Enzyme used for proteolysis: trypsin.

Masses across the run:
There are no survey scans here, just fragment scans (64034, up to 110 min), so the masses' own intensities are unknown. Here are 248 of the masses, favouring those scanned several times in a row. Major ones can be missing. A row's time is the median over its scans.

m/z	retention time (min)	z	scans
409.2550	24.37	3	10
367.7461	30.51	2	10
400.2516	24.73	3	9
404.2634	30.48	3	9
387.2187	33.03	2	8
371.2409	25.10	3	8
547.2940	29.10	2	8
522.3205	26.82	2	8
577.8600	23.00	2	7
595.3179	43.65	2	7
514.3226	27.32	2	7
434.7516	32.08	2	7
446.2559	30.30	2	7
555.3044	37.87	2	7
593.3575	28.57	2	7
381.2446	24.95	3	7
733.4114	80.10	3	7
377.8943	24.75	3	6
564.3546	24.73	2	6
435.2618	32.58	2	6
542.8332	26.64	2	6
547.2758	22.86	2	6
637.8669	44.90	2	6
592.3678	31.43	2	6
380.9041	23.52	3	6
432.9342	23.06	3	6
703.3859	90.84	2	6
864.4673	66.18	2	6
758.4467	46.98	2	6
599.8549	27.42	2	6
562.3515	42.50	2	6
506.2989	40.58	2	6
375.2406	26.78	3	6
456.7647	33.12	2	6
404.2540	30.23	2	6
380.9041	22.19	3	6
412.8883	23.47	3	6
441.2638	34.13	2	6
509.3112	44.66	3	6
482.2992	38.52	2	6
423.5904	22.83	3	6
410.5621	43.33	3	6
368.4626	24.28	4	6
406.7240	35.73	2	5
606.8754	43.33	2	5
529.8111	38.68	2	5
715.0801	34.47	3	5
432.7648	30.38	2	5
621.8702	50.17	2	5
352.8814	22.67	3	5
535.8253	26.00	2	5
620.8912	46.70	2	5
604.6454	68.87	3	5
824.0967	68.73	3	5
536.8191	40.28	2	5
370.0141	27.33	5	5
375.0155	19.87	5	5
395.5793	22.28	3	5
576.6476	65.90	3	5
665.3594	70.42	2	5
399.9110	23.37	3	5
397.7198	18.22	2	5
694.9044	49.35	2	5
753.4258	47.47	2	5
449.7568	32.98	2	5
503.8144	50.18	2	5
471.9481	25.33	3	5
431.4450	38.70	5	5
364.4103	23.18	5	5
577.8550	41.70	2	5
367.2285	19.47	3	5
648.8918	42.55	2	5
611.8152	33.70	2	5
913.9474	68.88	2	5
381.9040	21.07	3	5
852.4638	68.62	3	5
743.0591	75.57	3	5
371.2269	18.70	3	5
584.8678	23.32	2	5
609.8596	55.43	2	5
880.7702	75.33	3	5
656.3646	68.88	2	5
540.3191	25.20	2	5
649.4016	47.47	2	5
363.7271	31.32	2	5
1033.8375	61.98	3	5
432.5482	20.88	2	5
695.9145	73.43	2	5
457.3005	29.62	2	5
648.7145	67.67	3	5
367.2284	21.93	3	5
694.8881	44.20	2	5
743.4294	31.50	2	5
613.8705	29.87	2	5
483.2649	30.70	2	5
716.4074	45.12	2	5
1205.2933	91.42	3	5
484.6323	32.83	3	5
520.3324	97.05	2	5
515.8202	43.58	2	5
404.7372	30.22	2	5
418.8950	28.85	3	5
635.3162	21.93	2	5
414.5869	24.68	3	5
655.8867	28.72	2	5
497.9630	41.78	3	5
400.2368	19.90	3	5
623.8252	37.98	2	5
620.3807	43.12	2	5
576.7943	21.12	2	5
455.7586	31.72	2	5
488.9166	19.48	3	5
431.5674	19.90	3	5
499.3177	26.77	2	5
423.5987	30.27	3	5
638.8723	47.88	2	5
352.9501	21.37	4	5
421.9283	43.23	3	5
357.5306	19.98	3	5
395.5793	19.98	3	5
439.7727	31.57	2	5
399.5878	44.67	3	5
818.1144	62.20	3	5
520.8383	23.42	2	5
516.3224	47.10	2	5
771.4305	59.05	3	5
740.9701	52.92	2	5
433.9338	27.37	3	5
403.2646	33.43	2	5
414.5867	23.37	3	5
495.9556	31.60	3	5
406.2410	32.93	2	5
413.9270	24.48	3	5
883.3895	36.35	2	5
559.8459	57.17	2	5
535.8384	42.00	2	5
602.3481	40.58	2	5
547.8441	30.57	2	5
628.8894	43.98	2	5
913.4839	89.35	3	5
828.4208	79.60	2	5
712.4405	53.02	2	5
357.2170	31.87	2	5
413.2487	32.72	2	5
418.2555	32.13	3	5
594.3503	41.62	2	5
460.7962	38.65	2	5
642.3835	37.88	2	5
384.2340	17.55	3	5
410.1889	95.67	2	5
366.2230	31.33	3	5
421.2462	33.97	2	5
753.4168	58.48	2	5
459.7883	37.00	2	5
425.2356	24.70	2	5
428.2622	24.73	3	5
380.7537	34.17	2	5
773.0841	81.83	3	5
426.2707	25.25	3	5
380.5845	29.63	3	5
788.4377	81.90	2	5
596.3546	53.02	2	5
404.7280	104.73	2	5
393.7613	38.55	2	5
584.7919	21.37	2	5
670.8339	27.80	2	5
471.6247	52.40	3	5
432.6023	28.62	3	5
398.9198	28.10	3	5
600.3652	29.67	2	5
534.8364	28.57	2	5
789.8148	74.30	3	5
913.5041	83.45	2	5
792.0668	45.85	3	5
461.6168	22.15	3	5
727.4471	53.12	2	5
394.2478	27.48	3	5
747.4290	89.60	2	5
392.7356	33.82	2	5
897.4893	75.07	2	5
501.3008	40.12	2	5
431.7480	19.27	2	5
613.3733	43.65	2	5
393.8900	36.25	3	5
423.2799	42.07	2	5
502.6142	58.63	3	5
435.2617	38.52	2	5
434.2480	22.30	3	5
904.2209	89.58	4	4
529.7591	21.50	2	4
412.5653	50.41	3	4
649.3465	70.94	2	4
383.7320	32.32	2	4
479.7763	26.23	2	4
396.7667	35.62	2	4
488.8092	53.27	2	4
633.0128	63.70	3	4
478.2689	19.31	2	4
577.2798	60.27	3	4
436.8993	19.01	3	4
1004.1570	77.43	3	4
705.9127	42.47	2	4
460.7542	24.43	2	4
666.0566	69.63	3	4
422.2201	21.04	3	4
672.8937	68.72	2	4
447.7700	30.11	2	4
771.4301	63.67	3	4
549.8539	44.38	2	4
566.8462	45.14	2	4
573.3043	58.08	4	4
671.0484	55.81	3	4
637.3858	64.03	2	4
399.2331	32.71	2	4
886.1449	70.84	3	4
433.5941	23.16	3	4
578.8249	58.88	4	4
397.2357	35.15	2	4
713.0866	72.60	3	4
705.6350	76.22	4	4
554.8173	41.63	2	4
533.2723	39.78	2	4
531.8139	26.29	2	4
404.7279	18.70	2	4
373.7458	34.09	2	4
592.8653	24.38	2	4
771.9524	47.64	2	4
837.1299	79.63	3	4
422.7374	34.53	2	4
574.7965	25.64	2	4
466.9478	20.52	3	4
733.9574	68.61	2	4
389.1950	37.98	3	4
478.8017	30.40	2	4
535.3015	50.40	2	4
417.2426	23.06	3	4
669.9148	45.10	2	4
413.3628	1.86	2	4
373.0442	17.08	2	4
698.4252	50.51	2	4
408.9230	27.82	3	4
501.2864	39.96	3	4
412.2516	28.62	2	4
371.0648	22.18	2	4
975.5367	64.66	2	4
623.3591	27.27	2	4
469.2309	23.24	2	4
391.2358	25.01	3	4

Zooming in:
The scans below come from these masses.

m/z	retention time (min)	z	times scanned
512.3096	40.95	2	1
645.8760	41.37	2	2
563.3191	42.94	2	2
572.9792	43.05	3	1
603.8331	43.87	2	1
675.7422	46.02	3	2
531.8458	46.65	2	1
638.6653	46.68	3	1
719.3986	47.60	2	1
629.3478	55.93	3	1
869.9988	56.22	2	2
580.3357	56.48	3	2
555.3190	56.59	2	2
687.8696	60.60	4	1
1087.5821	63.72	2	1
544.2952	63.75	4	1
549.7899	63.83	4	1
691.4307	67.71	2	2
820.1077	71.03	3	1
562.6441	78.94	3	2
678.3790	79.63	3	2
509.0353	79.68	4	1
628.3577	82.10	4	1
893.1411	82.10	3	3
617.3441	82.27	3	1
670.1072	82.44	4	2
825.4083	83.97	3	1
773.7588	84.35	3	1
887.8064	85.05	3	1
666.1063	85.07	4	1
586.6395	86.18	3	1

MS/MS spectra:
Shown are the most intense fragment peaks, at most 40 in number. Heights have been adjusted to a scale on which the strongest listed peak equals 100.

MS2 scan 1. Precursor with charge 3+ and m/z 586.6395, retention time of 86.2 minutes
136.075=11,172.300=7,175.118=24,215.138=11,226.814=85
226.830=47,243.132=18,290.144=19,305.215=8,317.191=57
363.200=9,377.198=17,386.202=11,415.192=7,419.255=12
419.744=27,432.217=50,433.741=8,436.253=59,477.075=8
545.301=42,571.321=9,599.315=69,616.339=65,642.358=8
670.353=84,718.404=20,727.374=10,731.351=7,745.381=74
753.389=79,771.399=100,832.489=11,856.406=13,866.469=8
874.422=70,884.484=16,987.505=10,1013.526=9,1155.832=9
Candidates:
1. [TMTpro]-MYATLEEAIDAAR (confidence 0.99)
Ions assigned:
- Y immonium, 136.08
- y1, 175.12
- internal TL, 215.14
- internal LE, 243.13
- cleaved tag, 305.22
- y3, 317.19
- y4-NH3, 415.19
- y4, 432.22
- b1, 436.25
- y5, 545.30
- a2, 571.32
- b2, 599.32
- y6, 616.34
- a3, 642.36
- b3, 670.35
- y7-H2O, 727.37
- y7, 745.38
- b4-H2O, 753.39
- b4, 771.40
- y8-H2O, 856.41
- b5-H2O, 866.47
- y8, 874.42
- b5, 884.48
- y9, 987.51
- b6, 1013.53

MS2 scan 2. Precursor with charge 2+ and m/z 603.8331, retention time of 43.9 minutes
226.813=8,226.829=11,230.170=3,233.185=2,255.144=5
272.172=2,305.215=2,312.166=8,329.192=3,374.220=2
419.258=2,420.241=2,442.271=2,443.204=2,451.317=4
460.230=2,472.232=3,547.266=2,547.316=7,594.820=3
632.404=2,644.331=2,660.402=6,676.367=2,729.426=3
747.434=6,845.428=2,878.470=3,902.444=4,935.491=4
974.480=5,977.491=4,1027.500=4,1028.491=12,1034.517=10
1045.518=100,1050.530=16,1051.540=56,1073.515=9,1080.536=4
Candidates:
1. [TMTpro]-GGAGISMGPR (confidence 0.99)
Ions assigned:
- y2-NH3, 255.14
- y2, 272.17
- cleaved tag, 305.22
- y3-NH3, 312.17
- y3, 329.19
- b2, 419.26
- y4-NH3, 443.20
- y4, 460.23
- y5, 547.27
- b4, 547.32
- precursor-H2O++, 594.82
- a5, 632.40
- b5, 660.40
- b6-H2O, 729.43
- b6, 747.43
- y9, 845.43
- b7, 878.47
- b8, 935.49

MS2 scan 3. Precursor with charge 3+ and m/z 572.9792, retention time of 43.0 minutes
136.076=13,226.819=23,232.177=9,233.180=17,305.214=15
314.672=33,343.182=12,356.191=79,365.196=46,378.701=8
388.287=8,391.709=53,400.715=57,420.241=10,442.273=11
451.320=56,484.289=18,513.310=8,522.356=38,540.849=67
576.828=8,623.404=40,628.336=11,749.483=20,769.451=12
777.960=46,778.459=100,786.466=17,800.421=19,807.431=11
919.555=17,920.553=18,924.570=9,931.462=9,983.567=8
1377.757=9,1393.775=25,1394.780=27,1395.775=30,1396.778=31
Candidates:
1. [TMTpro]-HADTAMYTAK[TMTpro] (confidence 0.99)
Ions assigned:
- Y immonium, 136.08
- cleaved tag, 305.21
- b3++, 314.67
- b4-H2O++, 356.19
- b4++, 365.20
- b5-H2O++, 391.71
- b5++, 400.72
- b1, 442.27
- y1, 451.32
- b2, 513.31
- y2, 522.36
- y3, 623.40
- b3, 628.34
- y4, 786.47
- b5, 800.42
- b6, 931.46

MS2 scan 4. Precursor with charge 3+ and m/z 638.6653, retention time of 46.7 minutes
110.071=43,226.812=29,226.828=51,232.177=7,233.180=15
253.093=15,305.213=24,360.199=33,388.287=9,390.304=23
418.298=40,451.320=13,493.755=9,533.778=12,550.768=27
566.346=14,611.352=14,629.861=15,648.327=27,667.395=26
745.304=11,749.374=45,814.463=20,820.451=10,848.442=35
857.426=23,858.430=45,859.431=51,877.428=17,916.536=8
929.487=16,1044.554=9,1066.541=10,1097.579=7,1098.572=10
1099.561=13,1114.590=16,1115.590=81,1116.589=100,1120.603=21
Candidates:
1. [TMTpro]-NNDTVHDFTK[TMTpro]D (confidence 0.99)
Ions assigned:
- H immonium, 110.07
- cleaved tag, 305.21
- y6++, 533.78
- b7++, 550.77
- y2, 566.35
- b3, 648.33
- y3, 667.40
- b4, 749.37
- y4, 814.46
- a5, 820.45
- b5, 848.44
- y5, 929.49
- y6, 1066.54

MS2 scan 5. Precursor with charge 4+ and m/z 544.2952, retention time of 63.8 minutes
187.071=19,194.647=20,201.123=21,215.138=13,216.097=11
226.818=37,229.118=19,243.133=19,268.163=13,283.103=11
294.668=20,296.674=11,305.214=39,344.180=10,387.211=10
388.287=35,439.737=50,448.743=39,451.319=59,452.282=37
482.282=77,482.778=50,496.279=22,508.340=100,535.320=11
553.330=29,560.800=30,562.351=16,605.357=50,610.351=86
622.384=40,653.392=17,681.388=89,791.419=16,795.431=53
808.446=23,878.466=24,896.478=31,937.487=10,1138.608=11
Candidates:
1. [TMTpro]-FTGANTLEVEGENGK[TMTpro] (confidence 0.99)
Ions assigned:
- internal EG, 187.07
- internal EV-CO, 201.12
- internal TL, 215.14
- internal NT, 216.10
- internal EV, 229.12
- internal LE, 243.13
- cleaved tag, 305.21
- internal TLE, 344.18
- y1, 451.32
- b1, 452.28
- y2, 508.34
- b2-H2O, 535.32
- b2, 553.33
- y3-NH3, 605.36
- b3, 610.35
- y3, 622.38
- a4, 653.39
- b4, 681.39
- y5-NH3, 791.42
- b5, 795.43
- y5, 808.45
- b6-H2O, 878.47
- b6, 896.48
- y6, 937.49
- b8, 1138.61

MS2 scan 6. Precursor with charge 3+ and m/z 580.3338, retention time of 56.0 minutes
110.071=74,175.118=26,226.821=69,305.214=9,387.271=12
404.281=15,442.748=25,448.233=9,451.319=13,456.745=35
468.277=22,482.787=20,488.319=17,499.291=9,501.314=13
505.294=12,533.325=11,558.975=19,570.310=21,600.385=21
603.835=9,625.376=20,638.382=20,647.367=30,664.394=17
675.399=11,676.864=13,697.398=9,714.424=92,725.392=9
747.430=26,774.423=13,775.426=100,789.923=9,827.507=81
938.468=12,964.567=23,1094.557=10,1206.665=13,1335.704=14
Candidates:
1. [TMTpro]-VEGGQHLNVNVLR (confidence 0.99)
Ions assigned:
- H immonium, 110.07
- y1, 175.12
- cleaved tag, 305.21
- y3, 387.27
- b1, 404.28
- b6-NH3++, 448.23
- b6++, 456.75
- y8++, 482.79
- y4, 501.31
- b2, 533.33
- b8++, 570.31
- y5, 600.39
- y11++, 603.84
- b4, 647.37
- b10++, 676.86
- y6-NH3, 697.40
- y6, 714.42
- a5, 747.43
- b12-NH3++, 774.42
- b5, 775.43
- y7, 827.51
- y8, 964.57
- y11, 1206.67
- y12, 1335.70

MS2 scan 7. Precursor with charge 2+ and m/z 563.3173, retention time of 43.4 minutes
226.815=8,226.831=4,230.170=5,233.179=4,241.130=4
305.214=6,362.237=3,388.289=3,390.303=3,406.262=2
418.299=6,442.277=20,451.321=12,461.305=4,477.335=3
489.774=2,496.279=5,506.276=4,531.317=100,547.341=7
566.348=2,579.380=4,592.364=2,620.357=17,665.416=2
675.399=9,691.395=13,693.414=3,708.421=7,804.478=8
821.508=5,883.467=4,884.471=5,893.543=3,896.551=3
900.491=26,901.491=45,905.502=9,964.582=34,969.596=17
Candidates:
1. [TMTpro]-TVDALM[Oxidation]R (confidence 0.90)
Ions assigned:
- cleaved tag, 305.21
- b1, 406.26
- y4-CH4SO, 442.28
- a2, 477.34
- y4, 506.28
- precursor-CH4SO++, 531.32
- a3, 592.36
- b3, 620.36
- b4, 691.40
- b5, 804.48

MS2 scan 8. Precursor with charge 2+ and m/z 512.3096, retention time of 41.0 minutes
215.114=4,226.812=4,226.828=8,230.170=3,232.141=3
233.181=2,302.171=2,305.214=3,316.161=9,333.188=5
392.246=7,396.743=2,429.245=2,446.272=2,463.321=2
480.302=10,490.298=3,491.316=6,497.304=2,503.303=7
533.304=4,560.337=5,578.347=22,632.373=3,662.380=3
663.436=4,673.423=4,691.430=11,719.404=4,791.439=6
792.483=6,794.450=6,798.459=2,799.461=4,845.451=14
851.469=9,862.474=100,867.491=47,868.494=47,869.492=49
Candidates:
1. [TMTpro]-SVSITGR (confidence 0.99)
Ions assigned:
- y2-NH3, 215.11
- y2, 232.14
- internal SIT, 302.17
- cleaved tag, 305.21
- y3-NH3, 316.16
- y3, 333.19
- b1, 392.25
- y4-NH3, 429.25
- y4, 446.27
- a2, 463.32
- b2, 491.32
- precursor-H2O++, 503.30
- y5, 533.30
- b3-H2O, 560.34
- b3, 578.35
- y6, 632.37
- a4, 663.44
- b4-H2O, 673.42
- b4, 691.43
- b5, 792.48

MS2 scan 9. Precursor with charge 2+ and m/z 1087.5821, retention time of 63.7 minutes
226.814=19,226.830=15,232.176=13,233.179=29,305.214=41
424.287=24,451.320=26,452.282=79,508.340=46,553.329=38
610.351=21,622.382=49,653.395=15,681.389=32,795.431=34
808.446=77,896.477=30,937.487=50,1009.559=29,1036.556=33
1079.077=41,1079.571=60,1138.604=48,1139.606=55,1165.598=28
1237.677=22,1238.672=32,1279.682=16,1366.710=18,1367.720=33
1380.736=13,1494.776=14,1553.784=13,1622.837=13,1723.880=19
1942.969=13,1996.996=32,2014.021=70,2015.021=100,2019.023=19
The same neutral mass as scan 5, at another charge and at about the same time. The peaks in common include that scan's b5, b6, b8, y1, y2, y3, y5 and y6.
Candidates:
1. [TMTpro]-FTGANTLEVEGENGK[TMTpro] (confidence 0.99)
Ions assigned:
- cleaved tag, 305.21
- a1, 424.29
- y1, 451.32
- b1, 452.28
- y2, 508.34
- b2, 553.33
- b3, 610.35
- y3, 622.38
- a4, 653.40
- b4, 681.39
- b5, 795.43
- y5, 808.45
- b6, 896.48
- y6, 937.49
- b7, 1009.56
- y7, 1036.56
- precursor-NH3++, 1079.08
- precursor-NH3++ M+1, 1079.57
- b8, 1138.60
- b8 M+1, 1139.61
- y8, 1165.60
- b9, 1237.68
- b9 M+1, 1238.67
- b10, 1366.71

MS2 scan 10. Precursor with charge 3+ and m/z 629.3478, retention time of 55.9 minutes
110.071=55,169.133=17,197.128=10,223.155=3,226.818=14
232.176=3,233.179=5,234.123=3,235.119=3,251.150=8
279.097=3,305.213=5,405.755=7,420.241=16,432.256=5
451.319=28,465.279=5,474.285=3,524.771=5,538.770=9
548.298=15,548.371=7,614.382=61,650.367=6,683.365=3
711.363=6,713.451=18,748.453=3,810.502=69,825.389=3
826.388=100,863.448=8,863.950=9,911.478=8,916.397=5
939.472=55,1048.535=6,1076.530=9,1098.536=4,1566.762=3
Candidates:
1. [TMTpro]-DQYDLHPVYK[TMTpro] (confidence 0.99)
Ions assigned:
- H immonium, 110.07
- internal PV-CO, 169.13
- internal PV, 197.13
- internal LH-CO, 223.16
- internal HP, 235.12
- internal LH, 251.15
- internal YD, 279.10
- cleaved tag, 305.21
- y4++, 405.76
- b1, 420.24
- y1, 451.32
- y5++, 474.29
- b6++, 538.77
- b2, 548.30
- y2, 614.38
- a3, 683.37
- b3, 711.36
- y3, 713.45
- y4, 810.50
- b4, 826.39
- a5, 911.48
- b5, 939.47
- a6, 1048.54
- b6, 1076.53

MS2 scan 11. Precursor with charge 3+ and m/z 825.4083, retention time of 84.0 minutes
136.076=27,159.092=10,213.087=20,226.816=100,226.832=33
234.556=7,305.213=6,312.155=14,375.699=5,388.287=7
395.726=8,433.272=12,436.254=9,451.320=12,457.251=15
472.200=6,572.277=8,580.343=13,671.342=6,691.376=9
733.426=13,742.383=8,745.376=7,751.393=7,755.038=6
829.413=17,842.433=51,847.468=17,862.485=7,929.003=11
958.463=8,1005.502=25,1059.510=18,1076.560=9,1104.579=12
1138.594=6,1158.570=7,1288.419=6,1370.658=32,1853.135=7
Candidates:
1. [TMTpro]-QFFDYVPDVTQ[Deamidated]SAVDNAPR (confidence 0.99)
Ions assigned:
- Y immonium, 136.08
- internal PD, 213.09
- cleaved tag, 305.21
- internal VPD, 312.16
- b1, 433.27
- y4, 457.25
- y5, 572.28
- b2, 580.34
- y6, 671.34
- y7, 742.38
- y8, 829.41
- b4, 842.43
- y9, 958.46
- b5, 1005.50
- y10, 1059.51
- b6, 1104.58
- y11, 1158.57
- y13, 1370.66

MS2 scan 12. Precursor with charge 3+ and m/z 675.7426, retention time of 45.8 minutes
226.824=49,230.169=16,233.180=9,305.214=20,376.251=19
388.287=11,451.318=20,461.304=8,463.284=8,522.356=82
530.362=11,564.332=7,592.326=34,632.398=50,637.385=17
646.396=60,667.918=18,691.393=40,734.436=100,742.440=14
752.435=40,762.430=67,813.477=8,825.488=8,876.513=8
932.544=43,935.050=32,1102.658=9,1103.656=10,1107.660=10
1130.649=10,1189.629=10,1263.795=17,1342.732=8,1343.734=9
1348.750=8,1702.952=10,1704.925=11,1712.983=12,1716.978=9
Candidates:
1. [TMTpro]-ASEVAPK[TMTpro]PN[Deamidated]AK[TMTpro] (confidence 0.99)
Ions assigned:
- cleaved tag, 305.21
- b1, 376.25
- y1, 451.32
- b2, 463.28
- y2, 522.36
- internal PK[TMTpro], 530.36
- a3, 564.33
- b3, 592.33
- y6++, 632.40
- y3, 637.39
- b7++, 646.40
- y7++, 667.92
- b4, 691.39
- y4, 734.44
- internal PK[TMTpro]PN[Deamidated], 742.44
- b9++, 752.44
- b5, 762.43
- internal PK[TMTpro]PN[Deamidated]A, 813.48
- y10++, 825.49
- y6, 1263.80

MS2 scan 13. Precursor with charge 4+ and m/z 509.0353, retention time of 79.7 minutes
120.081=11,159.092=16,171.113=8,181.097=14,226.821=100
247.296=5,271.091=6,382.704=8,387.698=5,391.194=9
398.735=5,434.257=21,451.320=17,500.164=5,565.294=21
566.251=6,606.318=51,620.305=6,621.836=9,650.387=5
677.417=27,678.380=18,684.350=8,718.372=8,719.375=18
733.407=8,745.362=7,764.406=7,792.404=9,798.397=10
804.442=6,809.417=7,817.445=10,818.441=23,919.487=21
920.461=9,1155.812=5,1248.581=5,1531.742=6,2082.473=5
Candidates:
1. [TMTpro]-EMLLDAIEHPEK[TMTpro] (confidence 0.99)
Ions assigned:
- y4-H2O++, 398.74
- b1, 434.26
- y1, 451.32
- b2, 565.29
- y8++, 621.84
- a3, 650.39
- y3, 677.42
- b3, 678.38

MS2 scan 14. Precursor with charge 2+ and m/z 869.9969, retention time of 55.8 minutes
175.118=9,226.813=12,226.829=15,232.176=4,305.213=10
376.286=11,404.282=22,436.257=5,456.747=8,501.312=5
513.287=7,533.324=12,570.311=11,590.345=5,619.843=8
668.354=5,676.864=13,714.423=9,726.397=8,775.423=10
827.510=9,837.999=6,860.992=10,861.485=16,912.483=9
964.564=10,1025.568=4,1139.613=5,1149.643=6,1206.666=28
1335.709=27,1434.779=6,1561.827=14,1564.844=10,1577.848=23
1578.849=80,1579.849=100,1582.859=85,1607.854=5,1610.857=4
Same neutral mass as scan 6, at another charge and at about the same time. The peaks in common include that scan's b10++, y1, y4, y6, y7, y8, y11 and y12.
Candidates:
1. [TMTpro]-VEGGQHLNVNVLR (confidence 0.99)
Ions assigned:
- y1, 175.12
- cleaved tag, 305.21
- a1, 376.29
- b1, 404.28
- b6++, 456.75
- y4, 501.31
- b7++, 513.29
- b2, 533.32
- b8++, 570.31
- b3, 590.35
- b9++, 619.84
- y12++, 668.35
- b10++, 676.86
- y6, 714.42
- b11++, 726.40
- b5, 775.42
- y7, 827.51
- precursor-H2O++, 860.99
- precursor-NH3++, 861.49
- b6, 912.48
- y8, 964.56
- b7, 1025.57
- b8, 1139.61
- y10, 1149.64
- y11, 1206.67
- y12, 1335.71

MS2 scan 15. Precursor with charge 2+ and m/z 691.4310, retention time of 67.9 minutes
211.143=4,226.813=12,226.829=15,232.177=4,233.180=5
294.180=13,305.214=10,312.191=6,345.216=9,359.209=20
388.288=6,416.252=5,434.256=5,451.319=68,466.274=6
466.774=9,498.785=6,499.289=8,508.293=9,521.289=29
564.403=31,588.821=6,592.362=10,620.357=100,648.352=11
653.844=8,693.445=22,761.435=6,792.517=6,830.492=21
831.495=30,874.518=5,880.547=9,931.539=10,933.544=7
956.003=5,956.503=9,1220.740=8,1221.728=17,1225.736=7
Candidates:
1. [TMTpro]-EVDILGK[TMTpro] (confidence 0.55)
Ions assigned:
- cleaved tag, 305.21
- b1, 434.26
- y1, 451.32
- a3, 620.36
- b3, 648.35
- b4, 761.44
- b5, 874.52
- b6, 931.54

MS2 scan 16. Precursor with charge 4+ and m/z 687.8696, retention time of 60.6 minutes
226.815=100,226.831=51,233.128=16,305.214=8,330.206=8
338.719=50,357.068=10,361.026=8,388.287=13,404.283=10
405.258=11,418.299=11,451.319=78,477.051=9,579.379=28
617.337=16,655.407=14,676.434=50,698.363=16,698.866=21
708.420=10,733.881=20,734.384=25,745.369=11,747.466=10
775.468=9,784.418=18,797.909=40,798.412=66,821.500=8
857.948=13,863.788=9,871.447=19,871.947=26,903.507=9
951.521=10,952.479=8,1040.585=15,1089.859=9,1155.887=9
Candidates:
1. [TMTpro]-GGASVVQHPEEAQFPYAPQK[TMTpro] (confidence 0.99)
Ions assigned:
- cleaved tag, 305.21
- y3-NH3++, 330.21
- y3++, 338.72
- y1, 451.32
- y2, 579.38
- y3, 676.43
- b11++, 698.36
- b11++ M+1, 698.87
- b12++, 733.88
- b12++ M+1, 734.38
- y4, 747.47
- b6, 775.47
- b13++, 797.91
- b13++ M+1, 798.41
- b14++, 871.45
- b14++ M+1, 871.95
- b7, 903.51
- b8, 1040.59

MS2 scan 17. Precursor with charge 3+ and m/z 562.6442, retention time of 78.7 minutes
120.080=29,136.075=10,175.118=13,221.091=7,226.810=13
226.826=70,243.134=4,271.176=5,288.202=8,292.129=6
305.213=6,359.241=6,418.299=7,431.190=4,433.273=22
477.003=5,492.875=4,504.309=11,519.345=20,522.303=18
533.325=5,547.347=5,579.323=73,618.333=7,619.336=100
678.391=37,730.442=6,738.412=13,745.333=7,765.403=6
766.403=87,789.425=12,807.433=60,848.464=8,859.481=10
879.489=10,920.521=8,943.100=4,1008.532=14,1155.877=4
Candidates:
1. [TMTpro]-QADFIEVGYALR (confidence 0.99)
Ions assigned:
- F immonium, 120.08
- Y immonium, 136.08
- y1, 175.12
- internal GY, 221.09
- internal IE, 243.13
- y2-NH3, 271.18
- y2, 288.20
- internal GYA, 292.13
- cleaved tag, 305.21
- y3, 359.24
- b1, 433.27
- b2, 504.31
- y4, 522.30
- y5, 579.32
- b3, 619.34
- y6, 678.39
- a4, 738.41
- b4, 766.40
- y7-H2O, 789.43
- y7, 807.43
- b5, 879.49
- y8, 920.52
- b6, 1008.53

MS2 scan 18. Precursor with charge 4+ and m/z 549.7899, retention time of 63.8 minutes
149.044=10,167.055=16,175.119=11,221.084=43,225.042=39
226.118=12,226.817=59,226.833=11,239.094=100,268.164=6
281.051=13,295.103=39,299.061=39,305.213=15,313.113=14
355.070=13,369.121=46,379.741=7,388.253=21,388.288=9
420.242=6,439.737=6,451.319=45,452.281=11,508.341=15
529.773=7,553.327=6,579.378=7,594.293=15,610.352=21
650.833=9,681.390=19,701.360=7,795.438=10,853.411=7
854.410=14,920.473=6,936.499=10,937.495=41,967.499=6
Compared with scan 5, this peptide measures about 21.98 Da heavier. Shared peaks include that scan's b1, b2, b3, b4, b5, y1, y2 and y6.
Candidates:
1. [TMTpro]-FTGANTLEVEGENGK[TMTpro] with a sodium ion in place of a proton (+21.982 Da); the site is not settled (confidence 0.90)
Ions assigned:
- cleaved tag, 305.21
- y1, 451.32
- b1, 452.28
- y2, 508.34
- b2, 553.33
- y8++, 594.29
- b3, 610.35
- y9++, 650.83
- b4, 681.39
- y10++, 701.36
- b5, 795.44
- y6-NH3, 920.47
- y6, 937.50

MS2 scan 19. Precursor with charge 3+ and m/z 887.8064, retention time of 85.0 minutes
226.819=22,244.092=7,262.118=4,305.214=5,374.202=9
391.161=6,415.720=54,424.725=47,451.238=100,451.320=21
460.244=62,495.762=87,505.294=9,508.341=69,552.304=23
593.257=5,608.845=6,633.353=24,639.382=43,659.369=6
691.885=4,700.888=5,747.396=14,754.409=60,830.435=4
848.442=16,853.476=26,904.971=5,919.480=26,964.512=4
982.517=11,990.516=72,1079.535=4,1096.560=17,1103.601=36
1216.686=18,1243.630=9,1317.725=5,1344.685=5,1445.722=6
Candidates:
1. [TMTpro]-EAQNTAALLTTFNEVDMGK[TMTpro] (confidence 0.99)
Ions assigned:
- internal NE, 244.09
- internal FN, 262.12
- cleaved tag, 305.21
- internal FNE, 391.16
- y1, 451.32
- b2, 505.29
- y2, 508.34
- b3, 633.35
- y3, 639.38
- b4, 747.40
- y4, 754.41
- b5-H2O, 830.44
- b5, 848.44
- y5, 853.48
- b6, 919.48
- y6-H2O, 964.51
- y6, 982.52
- b7, 990.52
- y7-NH3, 1079.54
- y7, 1096.56
- b8, 1103.60
- b9, 1216.69
- y8, 1243.63
- b10, 1317.73
- y9, 1344.69
- y10, 1445.72

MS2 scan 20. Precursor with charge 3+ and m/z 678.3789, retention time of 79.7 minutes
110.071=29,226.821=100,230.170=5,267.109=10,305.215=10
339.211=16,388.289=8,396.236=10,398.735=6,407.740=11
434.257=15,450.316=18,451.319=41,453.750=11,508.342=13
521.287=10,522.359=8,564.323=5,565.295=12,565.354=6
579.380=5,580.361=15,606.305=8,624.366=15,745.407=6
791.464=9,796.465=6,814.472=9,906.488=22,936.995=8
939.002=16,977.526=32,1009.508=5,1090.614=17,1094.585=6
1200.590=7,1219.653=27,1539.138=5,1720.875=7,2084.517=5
The same neutral mass as scan 13, at another charge and at about the same time. Shared peaks include that scan's b1, b2 and y1.
Candidates:
1. [TMTpro]-EMLLDAIEHPEK[TMTpro] (confidence 0.99)
Ions assigned:
- H immonium, 110.07
- internal EH, 267.11
- cleaved tag, 305.22
- y3++, 339.21
- y4-H2O++, 398.74
- y4++, 407.74
- b1, 434.26
- y1, 451.32
- y7++, 564.32
- b2, 565.30
- y2, 580.36
- b4, 791.46
- y4-H2O, 796.47
- y4, 814.47
- b5, 906.49
- b6, 977.53
- b7, 1090.61
- b8, 1219.65

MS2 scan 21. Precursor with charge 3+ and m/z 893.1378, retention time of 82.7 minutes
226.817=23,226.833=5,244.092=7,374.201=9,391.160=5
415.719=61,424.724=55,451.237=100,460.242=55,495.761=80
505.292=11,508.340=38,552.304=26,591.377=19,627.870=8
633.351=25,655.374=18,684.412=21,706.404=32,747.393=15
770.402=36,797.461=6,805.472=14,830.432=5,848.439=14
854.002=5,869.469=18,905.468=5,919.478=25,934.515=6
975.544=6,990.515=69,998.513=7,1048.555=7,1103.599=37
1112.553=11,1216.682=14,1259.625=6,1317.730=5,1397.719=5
Compared with scan 19, this peptide measures about 15.99 Da heavier. Shared peaks include scan 19's b4, b5, b6, b7, b8, b9, b10 and y2. Shifted by that mass: that scan's y3 to 655.37, y4 to 770.40, y5 to 869.47, y6 to 998.51, y7 to 1112.55.
Candidates:
1. [TMTpro]-EAQNTAALLTTFNEVDM[Oxidation]GK[TMTpro] (confidence 0.99)
Ions assigned:
- internal FNE, 391.16
- b2, 505.29
- y2, 508.34
- y3-CH4SO, 591.38
- b3, 633.35
- y3, 655.37
- y4-CH4SO, 706.40
- b4, 747.39
- y4, 770.40
- y5-CH4SO, 805.47
- b5-H2O, 830.43
- b5, 848.44
- y5, 869.47
- b6, 919.48
- y6-CH4SO, 934.52
- b7, 990.52
- y6, 998.51
- y7-CH4SO, 1048.56
- b8, 1103.60
- y7, 1112.55
- b9, 1216.68
- y8, 1259.63
- b10, 1317.73
- y10-CH4SO, 1397.72

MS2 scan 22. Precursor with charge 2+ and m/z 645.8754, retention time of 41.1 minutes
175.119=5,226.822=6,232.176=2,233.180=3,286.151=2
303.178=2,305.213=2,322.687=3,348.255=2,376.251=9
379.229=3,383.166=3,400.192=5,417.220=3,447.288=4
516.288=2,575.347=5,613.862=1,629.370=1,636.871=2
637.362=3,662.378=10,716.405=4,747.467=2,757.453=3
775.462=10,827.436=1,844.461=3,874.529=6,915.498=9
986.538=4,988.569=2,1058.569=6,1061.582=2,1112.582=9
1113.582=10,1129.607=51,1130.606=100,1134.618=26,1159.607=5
Candidates:
1. [TMTpro]-AAQSLVNQR (confidence 0.99)
Ions assigned:
- y1, 175.12
- y2-NH3, 286.15
- y2, 303.18
- cleaved tag, 305.21
- a1, 348.26
- b1, 376.25
- y3-NH3, 400.19
- y3, 417.22
- b2, 447.29
- y4, 516.29
- b3, 575.35
- y5, 629.37
- precursor-H2O++, 636.87
- precursor-NH3++, 637.36
- b4, 662.38
- y6, 716.41
- a5, 747.47
- b5-H2O, 757.45
- b5, 775.46
- y7-NH3, 827.44
- y7, 844.46
- b6, 874.53
- y8, 915.50
- b7, 988.57

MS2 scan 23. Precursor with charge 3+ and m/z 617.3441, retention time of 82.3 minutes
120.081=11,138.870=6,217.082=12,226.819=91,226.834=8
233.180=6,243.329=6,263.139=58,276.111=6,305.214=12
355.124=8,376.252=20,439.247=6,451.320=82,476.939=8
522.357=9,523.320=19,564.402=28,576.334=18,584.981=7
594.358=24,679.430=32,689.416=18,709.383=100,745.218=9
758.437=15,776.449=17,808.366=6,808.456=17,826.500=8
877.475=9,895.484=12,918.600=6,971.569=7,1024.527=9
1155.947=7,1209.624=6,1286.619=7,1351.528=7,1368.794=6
Candidates:
1. [TMTpro]-AFADVSEFDIK[TMTpro] (confidence 0.99)
Ions assigned:
- F immonium, 120.08
- internal SE, 217.08
- cleaved tag, 305.21
- b1, 376.25
- y1, 451.32
- b2, 523.32
- y2, 564.40
- b3, 594.36
- y3, 679.43
- b4, 709.38
- b5, 808.46
- y4, 826.50
- b6-H2O, 877.48
- b6, 895.48
- b7, 1024.53
- b9, 1286.62

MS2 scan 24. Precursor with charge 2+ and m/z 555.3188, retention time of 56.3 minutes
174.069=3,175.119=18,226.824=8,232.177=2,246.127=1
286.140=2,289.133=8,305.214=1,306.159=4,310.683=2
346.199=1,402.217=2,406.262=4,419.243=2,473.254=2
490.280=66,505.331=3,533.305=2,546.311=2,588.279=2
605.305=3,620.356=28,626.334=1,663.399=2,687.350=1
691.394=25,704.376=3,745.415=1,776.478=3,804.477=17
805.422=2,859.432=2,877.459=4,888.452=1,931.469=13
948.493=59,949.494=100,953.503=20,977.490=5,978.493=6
Against scan 7, this peptide measures about 16.00 Da lighter. Shared peaks include that scan's b1, b3, b4 and b5. Shifted by that mass: scan 7's y4 to 490.28.
Candidates:
1. [TMTpro]-TVDALMR (confidence 0.99)
Ions assigned:
- y1, 175.12
- internal VDA, 286.14
- y2-NH3, 289.13
- cleaved tag, 305.21
- y2, 306.16
- y3-NH3, 402.22
- b1, 406.26
- y3, 419.24
- y4-NH3, 473.25
- y4, 490.28
- b2, 505.33
- precursor-H2O++, 546.31
- y5-NH3, 588.28
- y5, 605.31
- b3, 620.36
- a4, 663.40
- y6-NH3, 687.35
- b4, 691.39
- y6, 704.38
- a5, 776.48
- b5, 804.48

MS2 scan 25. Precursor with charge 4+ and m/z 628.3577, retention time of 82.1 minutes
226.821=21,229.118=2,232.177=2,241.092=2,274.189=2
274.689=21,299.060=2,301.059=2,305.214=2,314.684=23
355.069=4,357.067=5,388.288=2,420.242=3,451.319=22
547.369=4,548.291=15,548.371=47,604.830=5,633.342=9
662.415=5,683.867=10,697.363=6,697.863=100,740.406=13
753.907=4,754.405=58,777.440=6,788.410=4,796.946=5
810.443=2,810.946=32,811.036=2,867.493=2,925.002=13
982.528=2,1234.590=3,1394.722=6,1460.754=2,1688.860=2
Candidates:
1. [TMTpro]-DYLRQDIGEILIDNPK[TMTpro] (confidence 0.99)
Ions assigned:
- internal DI, 229.12
- y2++, 274.69
- cleaved tag, 305.21
- b1, 420.24
- y1, 451.32
- b6++, 548.29
- y2, 548.37
- b7++, 604.83
- b8++, 633.34
- y3, 662.42
- b9++, 697.86
- b10++, 754.41
- y4, 777.44
- b11++, 810.95
- b12++, 867.49
- b13++, 925.00
- b9, 1394.72

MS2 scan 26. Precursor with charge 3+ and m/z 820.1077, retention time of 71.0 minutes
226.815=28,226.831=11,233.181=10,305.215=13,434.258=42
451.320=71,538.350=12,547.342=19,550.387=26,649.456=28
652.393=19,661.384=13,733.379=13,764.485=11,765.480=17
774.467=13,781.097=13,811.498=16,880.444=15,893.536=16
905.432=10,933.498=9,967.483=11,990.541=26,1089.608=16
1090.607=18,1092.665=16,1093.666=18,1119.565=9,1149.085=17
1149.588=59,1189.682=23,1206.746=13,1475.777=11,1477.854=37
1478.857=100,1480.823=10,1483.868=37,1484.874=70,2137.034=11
Candidates:
1. [TMTpro]-QDNAFSLNGNSIGAINSK[TMTpro] (confidence 0.99)
Ions assigned:
- cleaved tag, 305.22
- y1, 451.32
- y2, 538.35
- y3, 652.39
- b4, 733.38
- y4, 765.48
- b5, 880.44
- y6, 893.54
- b6, 967.48
- y8, 1093.67
- y9-H2O, 1189.68
Probably co-isolated: [TMTpro]-EIGGLTDVVK[TMTpro]/2 at m/z 820.00, with b2 547.34, y2 550.39, y3 649.46, b4 661.38, y4 764.49, b5 774.47, b7 990.54, b8 1089.61

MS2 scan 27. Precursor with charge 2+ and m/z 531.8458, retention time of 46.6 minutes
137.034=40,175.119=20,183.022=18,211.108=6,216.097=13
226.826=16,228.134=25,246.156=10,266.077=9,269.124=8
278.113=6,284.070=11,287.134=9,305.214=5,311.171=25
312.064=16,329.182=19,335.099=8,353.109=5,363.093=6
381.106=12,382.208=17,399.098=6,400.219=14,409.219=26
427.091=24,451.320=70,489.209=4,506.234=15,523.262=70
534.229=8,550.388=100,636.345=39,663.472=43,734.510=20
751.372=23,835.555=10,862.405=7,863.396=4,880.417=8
Candidates:
1. INTAIVK[TMTpro] (confidence 0.99)
Ions assigned:
- b2-NH3, 211.11
- internal NT, 216.10
- b2, 228.13
- internal NTA-H2O, 269.12
- internal NTA, 287.13
- cleaved tag, 305.21
- b3-H2O, 311.17
- b3, 329.18
- b4-H2O, 382.21
- b4, 400.22
- y1, 451.32
- y2, 550.39
- y3, 663.47
- y4, 734.51
- y5, 835.56

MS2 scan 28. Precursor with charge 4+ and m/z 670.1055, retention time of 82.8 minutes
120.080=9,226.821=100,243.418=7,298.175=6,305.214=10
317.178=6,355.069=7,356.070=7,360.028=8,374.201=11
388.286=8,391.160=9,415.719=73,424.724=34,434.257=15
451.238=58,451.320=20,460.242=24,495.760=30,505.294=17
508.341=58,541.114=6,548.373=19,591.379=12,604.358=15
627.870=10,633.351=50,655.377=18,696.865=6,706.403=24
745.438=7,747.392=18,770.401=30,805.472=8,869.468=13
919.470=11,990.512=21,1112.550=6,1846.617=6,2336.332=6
The same neutral mass as scan 21, in a different charge state and at about the same time. The peaks in common include that scan's b4, b6, b7, y2, y3, y4, y5 and y7.
Candidates:
1. [TMTpro]-EAQNTAALLTTFNEVDM[Oxidation]GK[TMTpro] (confidence 0.99)
Ions assigned:
- F immonium, 120.08
- cleaved tag, 305.21
- internal FNE, 391.16
- b1, 434.26
- y1, 451.32
- b2, 505.29
- y2, 508.34
- y3-CH4SO, 591.38
- b3, 633.35
- y3, 655.38
- y4-CH4SO, 706.40
- b4, 747.39
- y4, 770.40
- y5-CH4SO, 805.47
- y5, 869.47
- b6, 919.47
- b7, 990.51
- y7, 1112.55

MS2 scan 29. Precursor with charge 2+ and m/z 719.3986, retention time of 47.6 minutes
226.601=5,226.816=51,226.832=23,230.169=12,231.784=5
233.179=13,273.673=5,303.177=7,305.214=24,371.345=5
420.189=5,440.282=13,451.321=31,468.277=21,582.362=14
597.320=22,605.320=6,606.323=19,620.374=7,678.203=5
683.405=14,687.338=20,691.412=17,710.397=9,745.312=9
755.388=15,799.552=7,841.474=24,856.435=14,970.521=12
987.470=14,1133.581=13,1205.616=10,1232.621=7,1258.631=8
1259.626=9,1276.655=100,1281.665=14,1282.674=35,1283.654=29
Candidates:
1. [TMTpro]-YEGTTMK[TMTpro] (confidence 0.98)
Ions assigned:
- cleaved tag, 305.21
- a1, 440.28
- y1, 451.32
- b1, 468.28
- y2, 582.36
- b2, 597.32
- y3, 683.41
- precursor-H2O++, 710.40
- b4, 755.39
- y5, 841.47
- b5, 856.44
- y6, 970.52
- b6, 987.47

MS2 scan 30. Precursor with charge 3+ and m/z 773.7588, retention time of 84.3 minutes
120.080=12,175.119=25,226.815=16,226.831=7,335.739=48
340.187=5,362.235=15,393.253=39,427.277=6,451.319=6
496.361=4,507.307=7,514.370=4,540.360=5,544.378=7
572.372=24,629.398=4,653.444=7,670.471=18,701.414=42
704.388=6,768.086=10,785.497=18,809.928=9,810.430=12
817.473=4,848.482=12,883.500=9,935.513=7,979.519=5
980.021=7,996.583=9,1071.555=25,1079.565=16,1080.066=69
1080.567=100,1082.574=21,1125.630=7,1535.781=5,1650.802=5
Candidates:
1. [TMTpro]-GPIEFSNQELDDLIIRR (confidence 0.99)
Ions assigned:
- F immonium, 120.08
- y1, 175.12
- y5++, 335.74
- internal PIE, 340.19
- b1, 362.24
- y6++, 393.25
- y3-NH3, 427.28
- internal LIIR, 496.36
- y8++, 507.31
- y4-NH3, 540.36
- a3, 544.38
- b3, 572.37
- y5-NH3, 653.44
- y5, 670.47
- b4, 701.41
- precursor-NH3+++, 768.09
- y6, 785.50
- y13++, 809.93
- y13++ M+1, 810.43
- b5, 848.48
- y7-NH3, 883.50
- b6, 935.51
- y16++, 979.52
- y16++ M+1, 980.02
- y8-NH3, 996.58
- y9-NH3, 1125.63

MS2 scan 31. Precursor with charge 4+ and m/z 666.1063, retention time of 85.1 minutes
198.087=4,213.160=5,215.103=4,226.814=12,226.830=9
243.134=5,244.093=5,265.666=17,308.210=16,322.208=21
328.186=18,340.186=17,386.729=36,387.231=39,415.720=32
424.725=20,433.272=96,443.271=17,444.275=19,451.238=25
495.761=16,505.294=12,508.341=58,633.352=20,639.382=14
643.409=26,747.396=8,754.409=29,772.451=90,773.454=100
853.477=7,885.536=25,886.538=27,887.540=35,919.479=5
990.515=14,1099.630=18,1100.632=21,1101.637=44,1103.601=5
The same neutral mass as scan 19, in a different charge state and at about the same time. Shared peaks include scan 19's b4, b6, b7, b8, y2, y3, y4 and y5.
Candidates:
1. [TMTpro]-EAQNTAALLTTFNEVDMGK[TMTpro] (confidence 0.99)
Ions assigned:
- b2, 505.29
- y2, 508.34
- b3, 633.35
- y3, 639.38
- b4, 747.40
- y4, 754.41
- y5, 853.48
- b6, 919.48
- b7, 990.52
- b8, 1103.60

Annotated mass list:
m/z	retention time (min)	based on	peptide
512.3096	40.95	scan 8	[TMTpro]-SVSITGR
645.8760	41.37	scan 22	[TMTpro]-AAQSLVNQR
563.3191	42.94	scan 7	[TMTpro]-TVDALM[Oxidation]R
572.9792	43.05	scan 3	[TMTpro]-HADTAMYTAK[TMTpro]
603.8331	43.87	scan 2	[TMTpro]-GGAGISMGPR
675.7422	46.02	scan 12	[TMTpro]-ASEVAPK[TMTpro]PN[Deamidated]AK[TMTpro]
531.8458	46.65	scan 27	INTAIVK[TMTpro]
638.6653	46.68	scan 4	[TMTpro]-NNDTVHDFTK[TMTpro]D
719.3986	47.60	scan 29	[TMTpro]-YEGTTMK[TMTpro]
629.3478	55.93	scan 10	[TMTpro]-DQYDLHPVYK[TMTpro]
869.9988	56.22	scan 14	[TMTpro]-VEGGQHLNVNVLR
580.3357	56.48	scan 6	[TMTpro]-VEGGQHLNVNVLR
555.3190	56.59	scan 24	[TMTpro]-TVDALMR
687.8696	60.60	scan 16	[TMTpro]-GGASVVQHPEEAQFPYAPQK[TMTpro]
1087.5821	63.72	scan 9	[TMTpro]-FTGANTLEVEGENGK[TMTpro]
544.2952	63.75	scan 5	[TMTpro]-FTGANTLEVEGENGK[TMTpro]
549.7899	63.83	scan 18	[TMTpro]-FTGANTLEVEGENGK[TMTpro] with a sodium ion in place of a proton (+21.982 Da); the site is not settled
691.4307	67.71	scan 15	[TMTpro]-EVDILGK[TMTpro] (uncertain)
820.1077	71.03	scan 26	[TMTpro]-QDNAFSLNGNSIGAINSK[TMTpro]
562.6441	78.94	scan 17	[TMTpro]-QADFIEVGYALR
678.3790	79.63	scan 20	[TMTpro]-EMLLDAIEHPEK[TMTpro]
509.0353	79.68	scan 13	[TMTpro]-EMLLDAIEHPEK[TMTpro]
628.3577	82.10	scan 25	[TMTpro]-DYLRQDIGEILIDNPK[TMTpro]
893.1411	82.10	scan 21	[TMTpro]-EAQNTAALLTTFNEVDM[Oxidation]GK[TMTpro]
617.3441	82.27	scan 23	[TMTpro]-AFADVSEFDIK[TMTpro]
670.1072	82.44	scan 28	[TMTpro]-EAQNTAALLTTFNEVDM[Oxidation]GK[TMTpro]
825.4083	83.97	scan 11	[TMTpro]-QFFDYVPDVTQ[Deamidated]SAVDNAPR
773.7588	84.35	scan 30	[TMTpro]-GPIEFSNQELDDLIIRR
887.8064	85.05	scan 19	[TMTpro]-EAQNTAALLTTFNEVDMGK[TMTpro]
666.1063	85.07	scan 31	[TMTpro]-EAQNTAALLTTFNEVDMGK[TMTpro]
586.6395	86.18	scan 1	[TMTpro]-MYATLEEAIDAAR